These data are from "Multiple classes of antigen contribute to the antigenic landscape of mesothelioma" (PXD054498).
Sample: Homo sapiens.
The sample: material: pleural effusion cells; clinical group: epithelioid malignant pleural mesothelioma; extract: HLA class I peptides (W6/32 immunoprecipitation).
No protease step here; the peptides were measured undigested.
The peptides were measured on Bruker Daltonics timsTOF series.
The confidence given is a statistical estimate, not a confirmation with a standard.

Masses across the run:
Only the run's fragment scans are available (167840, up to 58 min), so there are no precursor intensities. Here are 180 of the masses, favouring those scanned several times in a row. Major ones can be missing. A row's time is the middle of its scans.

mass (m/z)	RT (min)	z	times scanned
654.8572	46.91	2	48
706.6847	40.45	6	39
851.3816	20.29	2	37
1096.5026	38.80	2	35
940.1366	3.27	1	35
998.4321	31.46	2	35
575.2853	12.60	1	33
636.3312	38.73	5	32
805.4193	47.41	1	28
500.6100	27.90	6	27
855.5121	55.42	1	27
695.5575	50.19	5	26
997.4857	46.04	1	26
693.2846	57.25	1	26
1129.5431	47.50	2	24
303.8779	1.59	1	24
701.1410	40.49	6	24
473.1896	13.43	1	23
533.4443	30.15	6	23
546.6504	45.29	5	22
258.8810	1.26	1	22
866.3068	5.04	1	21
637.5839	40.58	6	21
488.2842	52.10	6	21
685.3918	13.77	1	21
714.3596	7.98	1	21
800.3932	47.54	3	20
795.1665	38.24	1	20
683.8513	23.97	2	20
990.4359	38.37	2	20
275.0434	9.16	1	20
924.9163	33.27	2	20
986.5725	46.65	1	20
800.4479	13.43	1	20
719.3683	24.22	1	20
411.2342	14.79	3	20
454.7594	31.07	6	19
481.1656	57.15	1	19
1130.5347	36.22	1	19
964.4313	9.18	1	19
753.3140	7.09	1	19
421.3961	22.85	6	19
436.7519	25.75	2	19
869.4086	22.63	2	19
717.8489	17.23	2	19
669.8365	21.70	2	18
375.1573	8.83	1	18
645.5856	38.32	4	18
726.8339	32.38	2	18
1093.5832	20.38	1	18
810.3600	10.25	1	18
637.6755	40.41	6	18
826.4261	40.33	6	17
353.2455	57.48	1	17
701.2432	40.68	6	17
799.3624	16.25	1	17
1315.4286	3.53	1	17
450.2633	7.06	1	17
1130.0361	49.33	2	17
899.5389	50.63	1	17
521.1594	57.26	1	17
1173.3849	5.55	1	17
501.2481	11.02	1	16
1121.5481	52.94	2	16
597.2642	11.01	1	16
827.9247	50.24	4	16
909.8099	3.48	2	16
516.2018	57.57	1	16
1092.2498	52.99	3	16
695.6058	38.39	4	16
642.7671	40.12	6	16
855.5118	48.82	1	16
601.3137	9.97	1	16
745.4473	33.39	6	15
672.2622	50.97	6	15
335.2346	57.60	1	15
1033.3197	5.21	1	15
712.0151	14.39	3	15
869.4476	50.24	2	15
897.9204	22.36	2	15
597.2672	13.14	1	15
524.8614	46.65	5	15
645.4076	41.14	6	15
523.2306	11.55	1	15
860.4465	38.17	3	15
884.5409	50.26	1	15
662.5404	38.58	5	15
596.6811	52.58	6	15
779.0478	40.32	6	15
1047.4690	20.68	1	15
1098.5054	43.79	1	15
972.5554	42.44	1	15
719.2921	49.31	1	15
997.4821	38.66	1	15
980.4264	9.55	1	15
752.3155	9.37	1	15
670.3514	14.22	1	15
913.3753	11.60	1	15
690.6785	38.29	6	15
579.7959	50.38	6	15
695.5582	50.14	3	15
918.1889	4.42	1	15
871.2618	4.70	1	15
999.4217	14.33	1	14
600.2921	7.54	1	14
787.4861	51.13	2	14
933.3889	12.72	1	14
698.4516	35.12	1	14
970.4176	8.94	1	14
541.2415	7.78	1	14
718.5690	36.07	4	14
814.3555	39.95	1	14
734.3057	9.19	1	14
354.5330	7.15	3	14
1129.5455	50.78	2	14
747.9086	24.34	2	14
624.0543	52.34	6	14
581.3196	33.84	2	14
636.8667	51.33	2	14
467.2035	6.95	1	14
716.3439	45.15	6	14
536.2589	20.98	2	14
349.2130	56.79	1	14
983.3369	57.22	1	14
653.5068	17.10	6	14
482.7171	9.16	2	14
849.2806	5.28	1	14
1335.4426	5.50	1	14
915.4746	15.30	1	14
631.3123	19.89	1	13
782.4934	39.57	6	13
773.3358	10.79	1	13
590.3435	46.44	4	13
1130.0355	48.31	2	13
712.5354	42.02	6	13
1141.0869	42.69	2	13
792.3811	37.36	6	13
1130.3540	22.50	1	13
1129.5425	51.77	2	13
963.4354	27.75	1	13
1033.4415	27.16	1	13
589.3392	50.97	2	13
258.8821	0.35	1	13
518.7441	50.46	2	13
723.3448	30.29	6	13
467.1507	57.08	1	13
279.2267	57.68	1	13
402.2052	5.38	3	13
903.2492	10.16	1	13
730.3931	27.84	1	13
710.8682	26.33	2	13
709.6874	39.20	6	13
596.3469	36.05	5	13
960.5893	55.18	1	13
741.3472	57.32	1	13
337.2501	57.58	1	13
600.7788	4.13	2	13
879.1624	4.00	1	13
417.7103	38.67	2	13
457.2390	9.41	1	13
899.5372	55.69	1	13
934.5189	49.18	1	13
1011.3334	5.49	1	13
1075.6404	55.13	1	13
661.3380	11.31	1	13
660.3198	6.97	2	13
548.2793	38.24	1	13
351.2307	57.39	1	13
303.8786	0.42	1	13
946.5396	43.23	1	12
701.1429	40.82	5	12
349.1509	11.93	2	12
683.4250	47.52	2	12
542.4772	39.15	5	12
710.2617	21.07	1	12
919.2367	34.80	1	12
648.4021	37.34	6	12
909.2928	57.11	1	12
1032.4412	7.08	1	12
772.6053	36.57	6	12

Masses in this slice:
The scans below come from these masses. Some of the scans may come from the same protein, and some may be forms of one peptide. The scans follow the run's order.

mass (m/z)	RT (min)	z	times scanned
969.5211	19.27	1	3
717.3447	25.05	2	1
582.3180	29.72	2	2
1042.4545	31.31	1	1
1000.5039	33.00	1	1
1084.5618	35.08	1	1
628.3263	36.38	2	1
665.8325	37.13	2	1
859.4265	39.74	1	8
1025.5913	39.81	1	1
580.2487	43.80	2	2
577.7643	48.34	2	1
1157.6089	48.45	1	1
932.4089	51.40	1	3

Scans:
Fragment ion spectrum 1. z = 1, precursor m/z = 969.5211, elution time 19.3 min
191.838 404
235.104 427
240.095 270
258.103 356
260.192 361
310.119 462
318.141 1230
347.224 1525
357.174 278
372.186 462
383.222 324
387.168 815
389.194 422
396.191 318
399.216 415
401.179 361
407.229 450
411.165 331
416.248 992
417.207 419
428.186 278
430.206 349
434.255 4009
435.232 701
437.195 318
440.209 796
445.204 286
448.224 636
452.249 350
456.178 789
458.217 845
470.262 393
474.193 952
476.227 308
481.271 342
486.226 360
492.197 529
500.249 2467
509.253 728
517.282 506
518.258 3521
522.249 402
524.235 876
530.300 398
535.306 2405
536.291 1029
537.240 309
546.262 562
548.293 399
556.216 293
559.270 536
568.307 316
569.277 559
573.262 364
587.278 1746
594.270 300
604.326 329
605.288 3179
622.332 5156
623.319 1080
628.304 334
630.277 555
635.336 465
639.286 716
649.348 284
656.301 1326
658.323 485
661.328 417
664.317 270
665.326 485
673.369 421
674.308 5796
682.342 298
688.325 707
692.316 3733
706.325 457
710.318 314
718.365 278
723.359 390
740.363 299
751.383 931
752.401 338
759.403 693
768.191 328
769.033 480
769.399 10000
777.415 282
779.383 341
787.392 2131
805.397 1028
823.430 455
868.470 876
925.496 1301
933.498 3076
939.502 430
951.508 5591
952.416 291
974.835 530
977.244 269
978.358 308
Proposed sequence: FSTVTSTVK, 90%
Protein: Signal recognition particle receptor subunit alpha (SRPRA, P08240)
Interpreted peaks: precursor-18 (951.508), y4 (434.255), b5-18 (518.258), b6-18 (605.288), y5 (535.306), y3 (347.224), b6 (623.319), b5 (536.291), b8-18 (805.397), y4-18 (416.248), b4 (435.232), y5-18 (517.282), b7-18 (706.325), b8 (823.430), a4 (407.229), b2 (235.104), b4-18 (417.207)

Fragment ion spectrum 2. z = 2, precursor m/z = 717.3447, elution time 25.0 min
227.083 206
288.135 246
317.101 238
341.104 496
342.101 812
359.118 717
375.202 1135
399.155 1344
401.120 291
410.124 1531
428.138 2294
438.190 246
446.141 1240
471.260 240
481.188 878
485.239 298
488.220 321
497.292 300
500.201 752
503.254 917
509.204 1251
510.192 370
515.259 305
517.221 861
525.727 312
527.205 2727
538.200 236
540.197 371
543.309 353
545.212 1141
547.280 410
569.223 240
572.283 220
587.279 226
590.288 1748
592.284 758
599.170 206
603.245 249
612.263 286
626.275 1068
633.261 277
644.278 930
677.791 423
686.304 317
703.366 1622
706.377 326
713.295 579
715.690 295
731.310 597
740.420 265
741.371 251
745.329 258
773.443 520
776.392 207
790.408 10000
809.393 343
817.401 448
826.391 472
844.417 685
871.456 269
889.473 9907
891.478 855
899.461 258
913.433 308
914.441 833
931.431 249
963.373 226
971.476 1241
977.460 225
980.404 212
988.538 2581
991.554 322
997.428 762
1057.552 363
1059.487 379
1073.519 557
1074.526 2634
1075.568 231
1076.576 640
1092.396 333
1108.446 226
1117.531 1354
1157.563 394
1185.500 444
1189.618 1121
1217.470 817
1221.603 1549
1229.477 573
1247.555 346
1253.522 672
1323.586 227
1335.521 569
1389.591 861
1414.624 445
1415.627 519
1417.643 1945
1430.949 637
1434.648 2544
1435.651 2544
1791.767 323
Proposed sequence: EDNSVVSLSQPKM, 99%
Protein: Transitional endoplasmic reticulum ATPase (VCP, P55072)
Interpreted peaks: y7 (790.408), y8 (889.473), b5-18 (527.205), y9 (988.538), b4-18 (428.138), y5 (590.288), y6 (703.366), b4 (446.141), b5 (545.212), y3 (375.202), y11 (1189.618), b6-18 (626.275), b6 (644.278), y4 (503.254), a5 (517.221), b3 (359.118), b8 (844.417), b7 (731.310), b7-18 (713.295), b3-18 (341.104), b8-18 (826.391), b10 (1059.487), y10-18 (1057.552), b9-18 (913.433), y8-18 (871.456), b9 (931.431), int DNS (317.101), y10 (1075.568), y5-18 (572.283)
Probable co-eluting peptide: NVFPSNTQPFQR (2+, m/z 717.86): y6 (776.392), y8 (977.460), y9 (1074.526), y10 (1221.603)

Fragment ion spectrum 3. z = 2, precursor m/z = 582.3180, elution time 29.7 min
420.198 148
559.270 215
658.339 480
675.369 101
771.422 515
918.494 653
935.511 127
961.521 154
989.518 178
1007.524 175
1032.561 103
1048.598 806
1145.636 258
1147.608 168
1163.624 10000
Proposed sequence: DIFLVRGGMR, 99%
Protein: Transitional endoplasmic reticulum ATPase (VCP, P55072)
Interpreted peaks: precursor (1163.624), y9 (1048.598), y8-17 (918.494), y7-17 (771.422), y6-17 (658.339), y5-17 (559.270), b9 (989.518), a9 (961.521), y4 (420.198), y8 (935.511), y6 (675.369)

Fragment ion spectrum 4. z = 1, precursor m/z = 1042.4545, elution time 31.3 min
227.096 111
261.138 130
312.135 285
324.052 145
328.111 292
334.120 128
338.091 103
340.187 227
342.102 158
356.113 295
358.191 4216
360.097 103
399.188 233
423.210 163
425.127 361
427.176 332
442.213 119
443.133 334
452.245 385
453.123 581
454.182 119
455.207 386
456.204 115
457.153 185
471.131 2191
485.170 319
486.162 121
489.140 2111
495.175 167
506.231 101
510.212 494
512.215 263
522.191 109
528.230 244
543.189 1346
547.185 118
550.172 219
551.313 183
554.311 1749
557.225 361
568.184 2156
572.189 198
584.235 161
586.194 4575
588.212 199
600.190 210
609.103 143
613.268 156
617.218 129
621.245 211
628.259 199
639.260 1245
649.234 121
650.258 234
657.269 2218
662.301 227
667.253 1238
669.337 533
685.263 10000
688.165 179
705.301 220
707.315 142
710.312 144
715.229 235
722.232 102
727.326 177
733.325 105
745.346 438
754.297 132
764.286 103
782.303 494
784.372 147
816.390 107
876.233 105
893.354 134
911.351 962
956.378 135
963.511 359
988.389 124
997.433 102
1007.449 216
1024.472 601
Proposed sequence: EEDDPVPEI, 99%
Protein: Transitional endoplasmic reticulum ATPase (VCP, P55072)
Interpreted peaks: b6 (685.263), b5 (586.194), y3 (358.191), a6 (657.269), b4-18 (471.131), b5-18 (568.184), b4 (489.140), y5 (554.311), b6-18 (667.253), b8 (911.351), y6 (669.337), b7 (782.303), int DDPV (427.176), int DDP (328.111), y3-18 (340.187), int EDDP (457.153), y7 (784.372), b8-18 (893.354), y2 (261.138), int PE (227.096), int EDD (360.097), b7-18 (764.286)

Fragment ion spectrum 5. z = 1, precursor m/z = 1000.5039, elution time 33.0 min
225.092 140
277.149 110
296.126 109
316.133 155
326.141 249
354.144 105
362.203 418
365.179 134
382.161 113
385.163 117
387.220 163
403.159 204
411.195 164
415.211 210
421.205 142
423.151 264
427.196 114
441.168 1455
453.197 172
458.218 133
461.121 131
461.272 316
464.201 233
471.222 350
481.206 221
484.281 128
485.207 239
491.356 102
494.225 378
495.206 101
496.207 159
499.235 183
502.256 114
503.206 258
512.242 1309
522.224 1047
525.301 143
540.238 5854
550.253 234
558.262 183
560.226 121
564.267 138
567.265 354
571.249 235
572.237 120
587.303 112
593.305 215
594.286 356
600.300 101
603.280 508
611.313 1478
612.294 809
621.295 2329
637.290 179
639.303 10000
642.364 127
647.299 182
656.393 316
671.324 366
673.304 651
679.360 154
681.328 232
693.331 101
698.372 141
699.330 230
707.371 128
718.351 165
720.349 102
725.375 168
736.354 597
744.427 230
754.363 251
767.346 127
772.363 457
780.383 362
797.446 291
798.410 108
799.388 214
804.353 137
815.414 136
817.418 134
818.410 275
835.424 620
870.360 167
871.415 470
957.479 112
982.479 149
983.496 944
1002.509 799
Proposed sequence: SHTDVVPVF, 99%
Protein: Aminoacylase-1 (ACY1, Q03154)
Interpreted peaks: b6 (639.303), b5 (540.238), b6-18 (621.295), a6 (611.313), b4 (441.168), a5 (512.242), b5-18 (522.224), b8 (835.424), b7 (736.354), y3 (362.203), y4 (461.272), b4-18 (423.151), b3 (326.141), int TDVV (415.211), int HTDV (453.197), b7-18 (718.351), precursor-18 (982.479), b2 (225.092), b8-18 (817.418)

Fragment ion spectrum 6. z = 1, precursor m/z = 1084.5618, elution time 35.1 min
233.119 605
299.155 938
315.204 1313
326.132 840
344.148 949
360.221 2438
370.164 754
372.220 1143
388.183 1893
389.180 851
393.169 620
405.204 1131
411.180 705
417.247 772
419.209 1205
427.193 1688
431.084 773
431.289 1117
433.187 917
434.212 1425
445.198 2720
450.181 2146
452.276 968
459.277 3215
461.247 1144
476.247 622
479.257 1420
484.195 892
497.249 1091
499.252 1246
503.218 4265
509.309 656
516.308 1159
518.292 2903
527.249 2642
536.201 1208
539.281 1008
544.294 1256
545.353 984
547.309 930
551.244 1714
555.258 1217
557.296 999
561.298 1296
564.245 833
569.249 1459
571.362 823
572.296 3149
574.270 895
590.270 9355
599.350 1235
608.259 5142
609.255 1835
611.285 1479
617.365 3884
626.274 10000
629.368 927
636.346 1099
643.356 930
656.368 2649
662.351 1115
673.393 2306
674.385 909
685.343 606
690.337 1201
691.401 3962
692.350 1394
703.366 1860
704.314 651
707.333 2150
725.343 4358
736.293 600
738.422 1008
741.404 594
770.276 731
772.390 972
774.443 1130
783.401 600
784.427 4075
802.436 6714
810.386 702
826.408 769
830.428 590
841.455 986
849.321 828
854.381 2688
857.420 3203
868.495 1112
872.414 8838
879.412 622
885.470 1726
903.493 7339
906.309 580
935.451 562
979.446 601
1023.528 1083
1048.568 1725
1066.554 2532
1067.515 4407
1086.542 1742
Proposed sequence: IVFVGTGQTY, 99%
Protein: Signal recognition particle receptor subunit alpha (SRPRA, P08240)
Interpreted peaks: y6 (626.274), y8 (872.414), b9 (903.493), b8 (802.436), y6-18 (608.259), precursor-17 (1067.515), y7 (725.343), b8-18 (784.427), b6 (617.365), b4 (459.277), y8-18 (854.381), b7-18 (656.368), precursor-18 (1066.554), b3 (360.221), y7-18 (707.333), int TGQT (388.183), y6-17 (609.255), b9-18 (885.470), y5-18 (551.244), y5 (569.249), b6-18 (599.350), b5 (516.308), int FVGT (405.204), a8 (774.443), b7 (674.385), int TGQT isotope (389.180), y3 (411.180), y3-18 (393.169)

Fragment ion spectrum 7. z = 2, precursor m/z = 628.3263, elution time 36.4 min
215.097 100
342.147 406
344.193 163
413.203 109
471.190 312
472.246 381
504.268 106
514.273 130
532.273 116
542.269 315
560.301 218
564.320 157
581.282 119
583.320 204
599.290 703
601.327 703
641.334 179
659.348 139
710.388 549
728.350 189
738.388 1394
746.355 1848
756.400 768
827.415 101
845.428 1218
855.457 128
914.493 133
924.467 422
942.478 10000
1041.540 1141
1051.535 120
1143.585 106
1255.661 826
Proposed sequence: DVVPVFKEHW, 99%
Protein: Aminoacylase-1 (ACY1, Q03154)
Interpreted peaks: y7 (942.478), y5 (746.355), int PVFKEH (738.388), y6 (845.428), y8 (1041.540), y4 (599.290), int PVFKE (601.327), y7-18 (924.467), y2 (342.147), int FKEH (542.269), y3 (471.190), y5-18 (728.350), int PVF (344.193), b8 (914.493), b9 (1051.535), y4-18 (581.282), y6-18 (827.415), b2 (215.097)

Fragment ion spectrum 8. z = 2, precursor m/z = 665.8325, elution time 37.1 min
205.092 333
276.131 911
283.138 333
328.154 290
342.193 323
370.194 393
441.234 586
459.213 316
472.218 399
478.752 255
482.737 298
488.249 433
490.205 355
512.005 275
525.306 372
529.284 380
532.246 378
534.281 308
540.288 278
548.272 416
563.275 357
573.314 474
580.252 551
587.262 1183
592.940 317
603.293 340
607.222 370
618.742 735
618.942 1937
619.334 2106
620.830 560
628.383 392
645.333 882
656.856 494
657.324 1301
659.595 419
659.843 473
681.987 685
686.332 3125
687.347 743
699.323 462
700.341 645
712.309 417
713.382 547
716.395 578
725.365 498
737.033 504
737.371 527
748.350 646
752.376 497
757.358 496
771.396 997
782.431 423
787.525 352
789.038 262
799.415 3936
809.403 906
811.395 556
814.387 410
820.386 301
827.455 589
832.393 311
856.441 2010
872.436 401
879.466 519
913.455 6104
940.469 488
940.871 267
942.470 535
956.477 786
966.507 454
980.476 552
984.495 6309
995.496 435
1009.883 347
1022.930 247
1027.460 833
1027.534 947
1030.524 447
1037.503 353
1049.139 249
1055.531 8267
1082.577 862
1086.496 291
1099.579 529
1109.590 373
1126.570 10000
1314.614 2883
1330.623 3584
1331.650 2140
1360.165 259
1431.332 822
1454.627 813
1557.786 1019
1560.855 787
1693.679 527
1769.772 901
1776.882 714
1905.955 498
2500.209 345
Proposed sequence: KEVDDVLGGAAAW, 99%
Protein: DNA-directed RNA polymerase III subunit RPC10 (POLR3K, Q9Y2Y1)
Interpreted peaks: b12 (1126.570), b11 (1055.531), b10 (984.495), b9 (913.455), b7 (799.415), b6 (686.332), b8 (856.441), precursor-17^2 (657.324), b5 (587.262), a11 (1027.534), y2 (276.131), y7 (645.333), b6 isotope (687.347), y6 (532.246), y1 (205.092)

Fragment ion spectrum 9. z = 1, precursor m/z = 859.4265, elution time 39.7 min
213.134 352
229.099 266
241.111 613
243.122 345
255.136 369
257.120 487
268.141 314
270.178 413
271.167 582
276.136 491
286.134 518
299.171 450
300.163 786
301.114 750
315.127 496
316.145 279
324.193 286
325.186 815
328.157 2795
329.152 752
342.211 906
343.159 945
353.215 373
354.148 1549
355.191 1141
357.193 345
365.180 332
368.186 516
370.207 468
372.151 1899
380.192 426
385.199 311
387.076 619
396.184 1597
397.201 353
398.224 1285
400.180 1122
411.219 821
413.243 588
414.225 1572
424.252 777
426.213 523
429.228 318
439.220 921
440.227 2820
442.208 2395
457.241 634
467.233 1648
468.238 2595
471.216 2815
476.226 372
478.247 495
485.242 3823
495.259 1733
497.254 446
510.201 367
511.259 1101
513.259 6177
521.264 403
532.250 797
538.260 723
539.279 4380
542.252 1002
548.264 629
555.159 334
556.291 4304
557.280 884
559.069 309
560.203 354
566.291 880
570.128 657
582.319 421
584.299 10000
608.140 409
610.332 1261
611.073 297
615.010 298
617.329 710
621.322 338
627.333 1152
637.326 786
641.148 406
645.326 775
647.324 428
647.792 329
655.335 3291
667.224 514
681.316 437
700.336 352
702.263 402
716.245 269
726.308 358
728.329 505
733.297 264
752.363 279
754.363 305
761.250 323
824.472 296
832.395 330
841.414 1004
Relative to scan 8, this peptide measures about 471.23 Da lighter. The peaks in common include scan 8's y2, y6 and y7. Shifted by that mass: that scan's b10 to 513.259 (b6 here), b11 to 584.299 (b7 here), b12 to 655.335 (b8 here).
Proposed sequence: DVLGGAAAW, 99%
Protein: DNA-directed RNA polymerase III subunit RPC10 (POLR3K, Q9Y2Y1)
Interpreted peaks: b7 (584.299), b6 (513.259), b8 (655.335), b6-18 (495.259), a8 (627.333), precursor-18 (841.414), b7-18 (566.291), y6 (532.250), b8-18 (637.326), y7 (645.326), y3-18 (329.152), y2 (276.136), int GGAA (257.120), int LGGA (299.171), int VLG (270.178), b4 (385.199)

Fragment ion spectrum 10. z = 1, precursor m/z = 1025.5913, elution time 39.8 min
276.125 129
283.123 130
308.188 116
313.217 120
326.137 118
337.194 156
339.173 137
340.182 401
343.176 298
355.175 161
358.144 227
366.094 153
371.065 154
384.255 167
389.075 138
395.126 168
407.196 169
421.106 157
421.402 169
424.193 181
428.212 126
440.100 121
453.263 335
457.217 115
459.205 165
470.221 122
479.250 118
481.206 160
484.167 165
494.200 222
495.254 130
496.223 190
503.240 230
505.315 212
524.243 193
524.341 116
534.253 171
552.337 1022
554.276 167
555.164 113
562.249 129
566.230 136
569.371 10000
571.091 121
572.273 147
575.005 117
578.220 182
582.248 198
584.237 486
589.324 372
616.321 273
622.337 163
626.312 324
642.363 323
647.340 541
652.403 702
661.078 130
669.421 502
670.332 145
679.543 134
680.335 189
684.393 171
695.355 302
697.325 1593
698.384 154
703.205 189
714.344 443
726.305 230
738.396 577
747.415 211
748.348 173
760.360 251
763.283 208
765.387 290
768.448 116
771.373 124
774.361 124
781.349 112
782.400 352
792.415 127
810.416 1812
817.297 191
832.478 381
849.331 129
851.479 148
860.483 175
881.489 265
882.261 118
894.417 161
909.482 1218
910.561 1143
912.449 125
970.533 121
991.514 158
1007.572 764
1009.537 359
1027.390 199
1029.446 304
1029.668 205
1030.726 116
Proposed sequence: DIIDPAILR, 50%; alternatively DILDPALLR, 30%; alternatively DLIDPALLR, 15%
The I/L forms fit the peaks equally well.
Protein: Transitional endoplasmic reticulum ATPase (VCP, P55072) (or a close relative)
Interpreted peaks for the leading candidate: y5 (569.371), y8 (910.561), precursor-18 (1007.572), b7 (738.396), y6 (684.393), b5 (554.276), b8 (851.479)

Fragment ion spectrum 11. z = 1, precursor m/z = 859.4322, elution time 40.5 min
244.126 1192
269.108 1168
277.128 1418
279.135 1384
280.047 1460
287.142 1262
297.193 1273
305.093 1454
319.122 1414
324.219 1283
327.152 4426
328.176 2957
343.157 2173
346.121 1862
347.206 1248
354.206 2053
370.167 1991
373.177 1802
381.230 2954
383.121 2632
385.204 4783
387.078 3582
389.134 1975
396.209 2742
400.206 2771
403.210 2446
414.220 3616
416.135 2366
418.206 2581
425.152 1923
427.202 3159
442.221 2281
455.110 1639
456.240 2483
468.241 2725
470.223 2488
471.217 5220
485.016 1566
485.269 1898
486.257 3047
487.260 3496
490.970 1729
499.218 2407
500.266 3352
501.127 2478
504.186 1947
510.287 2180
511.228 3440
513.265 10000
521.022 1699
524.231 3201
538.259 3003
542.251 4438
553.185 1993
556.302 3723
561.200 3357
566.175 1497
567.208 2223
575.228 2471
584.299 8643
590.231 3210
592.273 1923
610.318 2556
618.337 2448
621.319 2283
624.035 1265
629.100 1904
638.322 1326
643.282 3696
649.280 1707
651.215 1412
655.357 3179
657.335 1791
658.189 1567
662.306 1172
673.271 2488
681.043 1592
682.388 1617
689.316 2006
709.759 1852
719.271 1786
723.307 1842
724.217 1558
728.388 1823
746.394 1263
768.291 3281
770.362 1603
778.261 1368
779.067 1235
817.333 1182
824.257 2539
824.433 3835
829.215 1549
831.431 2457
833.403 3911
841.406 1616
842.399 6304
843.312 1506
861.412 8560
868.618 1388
Same precursor as scan 9. Recurring here: that scan's b4, b6 and b7.
Proposed sequence: DVLGGAAAW, 95%
Protein: DNA-directed RNA polymerase III subunit RPC10 (POLR3K, Q9Y2Y1)
Interpreted peaks: b6 (513.265), b7 (584.299), precursor-17 (842.399), b4 (385.204), a7 (556.302), b3 (328.176), y4 (418.206), b5 (442.221), a6 (485.269), precursor-18 (841.406)

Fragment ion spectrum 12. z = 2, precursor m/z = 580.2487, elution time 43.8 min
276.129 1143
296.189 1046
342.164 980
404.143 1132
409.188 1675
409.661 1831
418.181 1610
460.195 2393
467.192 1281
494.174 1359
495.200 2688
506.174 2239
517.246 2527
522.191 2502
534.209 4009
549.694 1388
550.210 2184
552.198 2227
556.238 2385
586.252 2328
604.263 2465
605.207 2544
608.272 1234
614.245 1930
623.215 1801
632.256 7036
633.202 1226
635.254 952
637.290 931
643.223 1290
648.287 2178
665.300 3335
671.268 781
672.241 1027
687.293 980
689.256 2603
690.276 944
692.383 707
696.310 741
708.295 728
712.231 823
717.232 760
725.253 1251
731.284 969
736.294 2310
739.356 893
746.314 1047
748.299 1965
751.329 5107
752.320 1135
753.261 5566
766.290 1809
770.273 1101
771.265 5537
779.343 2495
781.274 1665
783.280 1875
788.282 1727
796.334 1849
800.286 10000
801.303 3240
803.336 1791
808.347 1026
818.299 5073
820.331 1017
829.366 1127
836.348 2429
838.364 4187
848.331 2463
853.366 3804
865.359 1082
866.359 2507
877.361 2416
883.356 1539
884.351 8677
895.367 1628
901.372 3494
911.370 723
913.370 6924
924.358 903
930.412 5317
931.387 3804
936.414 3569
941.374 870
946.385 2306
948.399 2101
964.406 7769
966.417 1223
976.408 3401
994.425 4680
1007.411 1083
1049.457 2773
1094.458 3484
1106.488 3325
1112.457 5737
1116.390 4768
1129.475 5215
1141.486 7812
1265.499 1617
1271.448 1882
Proposed sequence: M[Oxidation]VLDEFDQF, 99%
Protein: Dynein axonemal heavy chain 17 (DNAH17, Q9UFH2)
Interpreted peaks: y6 (800.286), y7 (913.370), b8-64 (930.412), b6 (751.329), b8 (994.425), a7 (838.364), b8-18 (976.408), y6 isotope (801.303), b7 (866.359), b5 (604.263), b7-18 (848.331), y4 (556.238), b5-18 (586.252), y6-17 (783.280), y7-18 (895.367), a8 (966.417), y2-18 (276.129), b6 isotope (752.320)

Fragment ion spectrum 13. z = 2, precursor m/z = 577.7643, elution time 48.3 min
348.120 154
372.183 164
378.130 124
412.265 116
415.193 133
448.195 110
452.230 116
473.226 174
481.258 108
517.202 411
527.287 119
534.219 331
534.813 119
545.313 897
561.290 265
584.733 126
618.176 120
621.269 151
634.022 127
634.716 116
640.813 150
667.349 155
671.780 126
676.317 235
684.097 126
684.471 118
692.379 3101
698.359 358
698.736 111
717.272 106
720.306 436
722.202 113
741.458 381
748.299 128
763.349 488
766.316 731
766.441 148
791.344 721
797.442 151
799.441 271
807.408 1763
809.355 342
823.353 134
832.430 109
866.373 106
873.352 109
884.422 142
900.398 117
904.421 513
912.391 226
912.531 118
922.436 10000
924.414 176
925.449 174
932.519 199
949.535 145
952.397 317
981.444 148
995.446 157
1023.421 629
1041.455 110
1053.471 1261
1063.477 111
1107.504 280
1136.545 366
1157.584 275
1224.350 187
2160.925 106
Proposed sequence: TMDDFRWAL, 99%
Protein: Transitional endoplasmic reticulum ATPase (VCP, P55072)
Interpreted peaks: y7 (922.436), y5 (692.379), y6 (807.408), y8 (1053.471), y4 (545.313), b6 (766.316), b8 (1023.421), y7-18 (904.421), int DDFR (534.219), b7 (952.397), int FRWA (561.290), b3 (348.120), b6-18 (748.299), int DDF (378.130)

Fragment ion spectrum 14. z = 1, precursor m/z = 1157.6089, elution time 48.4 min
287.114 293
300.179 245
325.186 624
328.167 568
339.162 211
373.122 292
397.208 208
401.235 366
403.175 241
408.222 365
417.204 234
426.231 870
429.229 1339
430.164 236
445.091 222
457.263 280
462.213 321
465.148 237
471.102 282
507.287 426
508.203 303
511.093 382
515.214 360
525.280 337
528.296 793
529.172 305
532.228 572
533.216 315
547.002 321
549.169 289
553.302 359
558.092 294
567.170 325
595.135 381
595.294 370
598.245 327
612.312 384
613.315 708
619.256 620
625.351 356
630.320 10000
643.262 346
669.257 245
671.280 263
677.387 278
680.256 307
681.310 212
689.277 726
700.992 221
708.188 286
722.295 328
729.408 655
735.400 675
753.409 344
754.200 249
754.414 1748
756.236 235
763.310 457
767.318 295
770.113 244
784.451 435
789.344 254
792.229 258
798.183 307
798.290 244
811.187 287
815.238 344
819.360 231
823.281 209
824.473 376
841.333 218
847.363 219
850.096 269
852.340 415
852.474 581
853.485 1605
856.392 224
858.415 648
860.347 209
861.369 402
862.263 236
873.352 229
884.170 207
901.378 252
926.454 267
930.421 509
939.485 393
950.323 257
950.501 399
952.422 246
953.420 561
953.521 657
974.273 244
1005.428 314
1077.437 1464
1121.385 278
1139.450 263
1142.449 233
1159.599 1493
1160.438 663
Proposed sequence: TVVEVPQVTW, 99%
Protein: Transitional endoplasmic reticulum ATPase (VCP, P55072)
Interpreted peaks: y5 (630.320), b4 (429.229), int PQVT (426.231), b5 (528.296), b7-18 (735.400), b9 (953.521), y7 (858.415), int VPQ (325.186), b8 (852.474), y8-18 (939.485), y5-18 (612.312), a8 (824.473), a4 (401.235), b6 (625.351), b7 (753.409)

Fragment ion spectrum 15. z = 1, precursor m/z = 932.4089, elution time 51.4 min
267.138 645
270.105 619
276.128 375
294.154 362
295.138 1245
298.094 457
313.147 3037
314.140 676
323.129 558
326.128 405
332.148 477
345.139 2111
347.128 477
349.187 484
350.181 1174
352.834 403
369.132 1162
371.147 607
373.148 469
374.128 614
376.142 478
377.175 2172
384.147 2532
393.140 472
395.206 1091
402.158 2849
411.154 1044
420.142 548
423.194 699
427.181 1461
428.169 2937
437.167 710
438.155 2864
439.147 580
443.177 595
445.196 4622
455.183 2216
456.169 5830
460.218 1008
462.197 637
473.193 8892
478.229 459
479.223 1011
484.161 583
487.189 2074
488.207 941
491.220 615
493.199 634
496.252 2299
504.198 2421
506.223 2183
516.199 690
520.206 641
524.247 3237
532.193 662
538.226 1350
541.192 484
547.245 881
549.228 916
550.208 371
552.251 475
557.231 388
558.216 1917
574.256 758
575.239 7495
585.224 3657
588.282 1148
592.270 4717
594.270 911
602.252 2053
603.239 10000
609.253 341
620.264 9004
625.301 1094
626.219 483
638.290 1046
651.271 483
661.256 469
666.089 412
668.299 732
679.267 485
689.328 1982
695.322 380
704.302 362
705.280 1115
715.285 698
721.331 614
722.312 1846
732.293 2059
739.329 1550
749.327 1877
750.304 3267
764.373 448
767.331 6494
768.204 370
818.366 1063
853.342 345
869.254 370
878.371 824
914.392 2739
Proposed sequence: NETGAFFF, 99%
Protein: Transitional endoplasmic reticulum ATPase (VCP, P55072)
Interpreted peaks: b6-17 (603.239), b6 (620.264), b5 (473.193), b7 (767.331), b5-17 (456.169), a6 (592.270), a5 (445.196), b7-17 (750.304), y2 (313.147), b4 (402.158), precursor-18 (914.392), b4-18 (384.147), b5-18 (455.183), int TGAF (377.175), b3 (345.139), b6-18 (602.252), y6 (689.328), b7-18 (749.327), a7 (739.329), y2-18 (295.138), y5 (588.282), y7 (818.366), y3 (460.218), int GAFF (423.194), int GAF (276.128)

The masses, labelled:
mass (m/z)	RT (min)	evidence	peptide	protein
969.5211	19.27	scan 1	FSTVTSTVK	SRPRA
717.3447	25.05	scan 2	EDNSVVSLSQPKM	VCP
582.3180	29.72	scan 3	DIFLVRGGMR	VCP
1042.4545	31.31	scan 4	EEDDPVPEI	VCP
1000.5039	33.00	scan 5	SHTDVVPVF	ACY1
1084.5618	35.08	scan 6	IVFVGTGQTY	SRPRA
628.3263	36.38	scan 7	DVVPVFKEHW	ACY1
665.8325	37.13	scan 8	KEVDDVLGGAAAW	POLR3K
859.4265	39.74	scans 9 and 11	DVLGGAAAW	POLR3K
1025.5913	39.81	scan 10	DIIDPAILR (I or L uncertain)	VCP (or a close relative)
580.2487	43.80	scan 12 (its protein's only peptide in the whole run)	M[Oxidation]VLDEFDQF	DNAH17 (rests on one peptide)
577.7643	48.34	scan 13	TMDDFRWAL	VCP
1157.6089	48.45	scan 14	TVVEVPQVTW	VCP
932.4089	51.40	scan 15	NETGAFFF	VCP

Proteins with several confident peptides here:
- Scans 1 and 6: 2 peptides of Signal recognition particle receptor subunit alpha (SRPRA, P08240). These scans cover residues 378-386 and 611-620 of its 638 residues.
- Scans 2, 3, 4, 10, 13, 14 and 15: 7 peptides of Transitional endoplasmic reticulum ATPase (VCP, P55072). These scans cover residues 34-46, 150-159, 260-267, 448-456, 467-476, 627-635 and 723-731 of its 806 residues. 1 of the peptides could also come from a close relative.
- Scans 5 and 7: 2 peptides of Aminoacylase-1 (ACY1, Q03154). These scans cover residues 79-91 of its 408 residues.
- Scans 8, 9 and 11: 2 peptides of DNA-directed RNA polymerase III subunit RPC10 (POLR3K, Q9Y2Y1). These scans cover residues 47-59 of its 108 residues.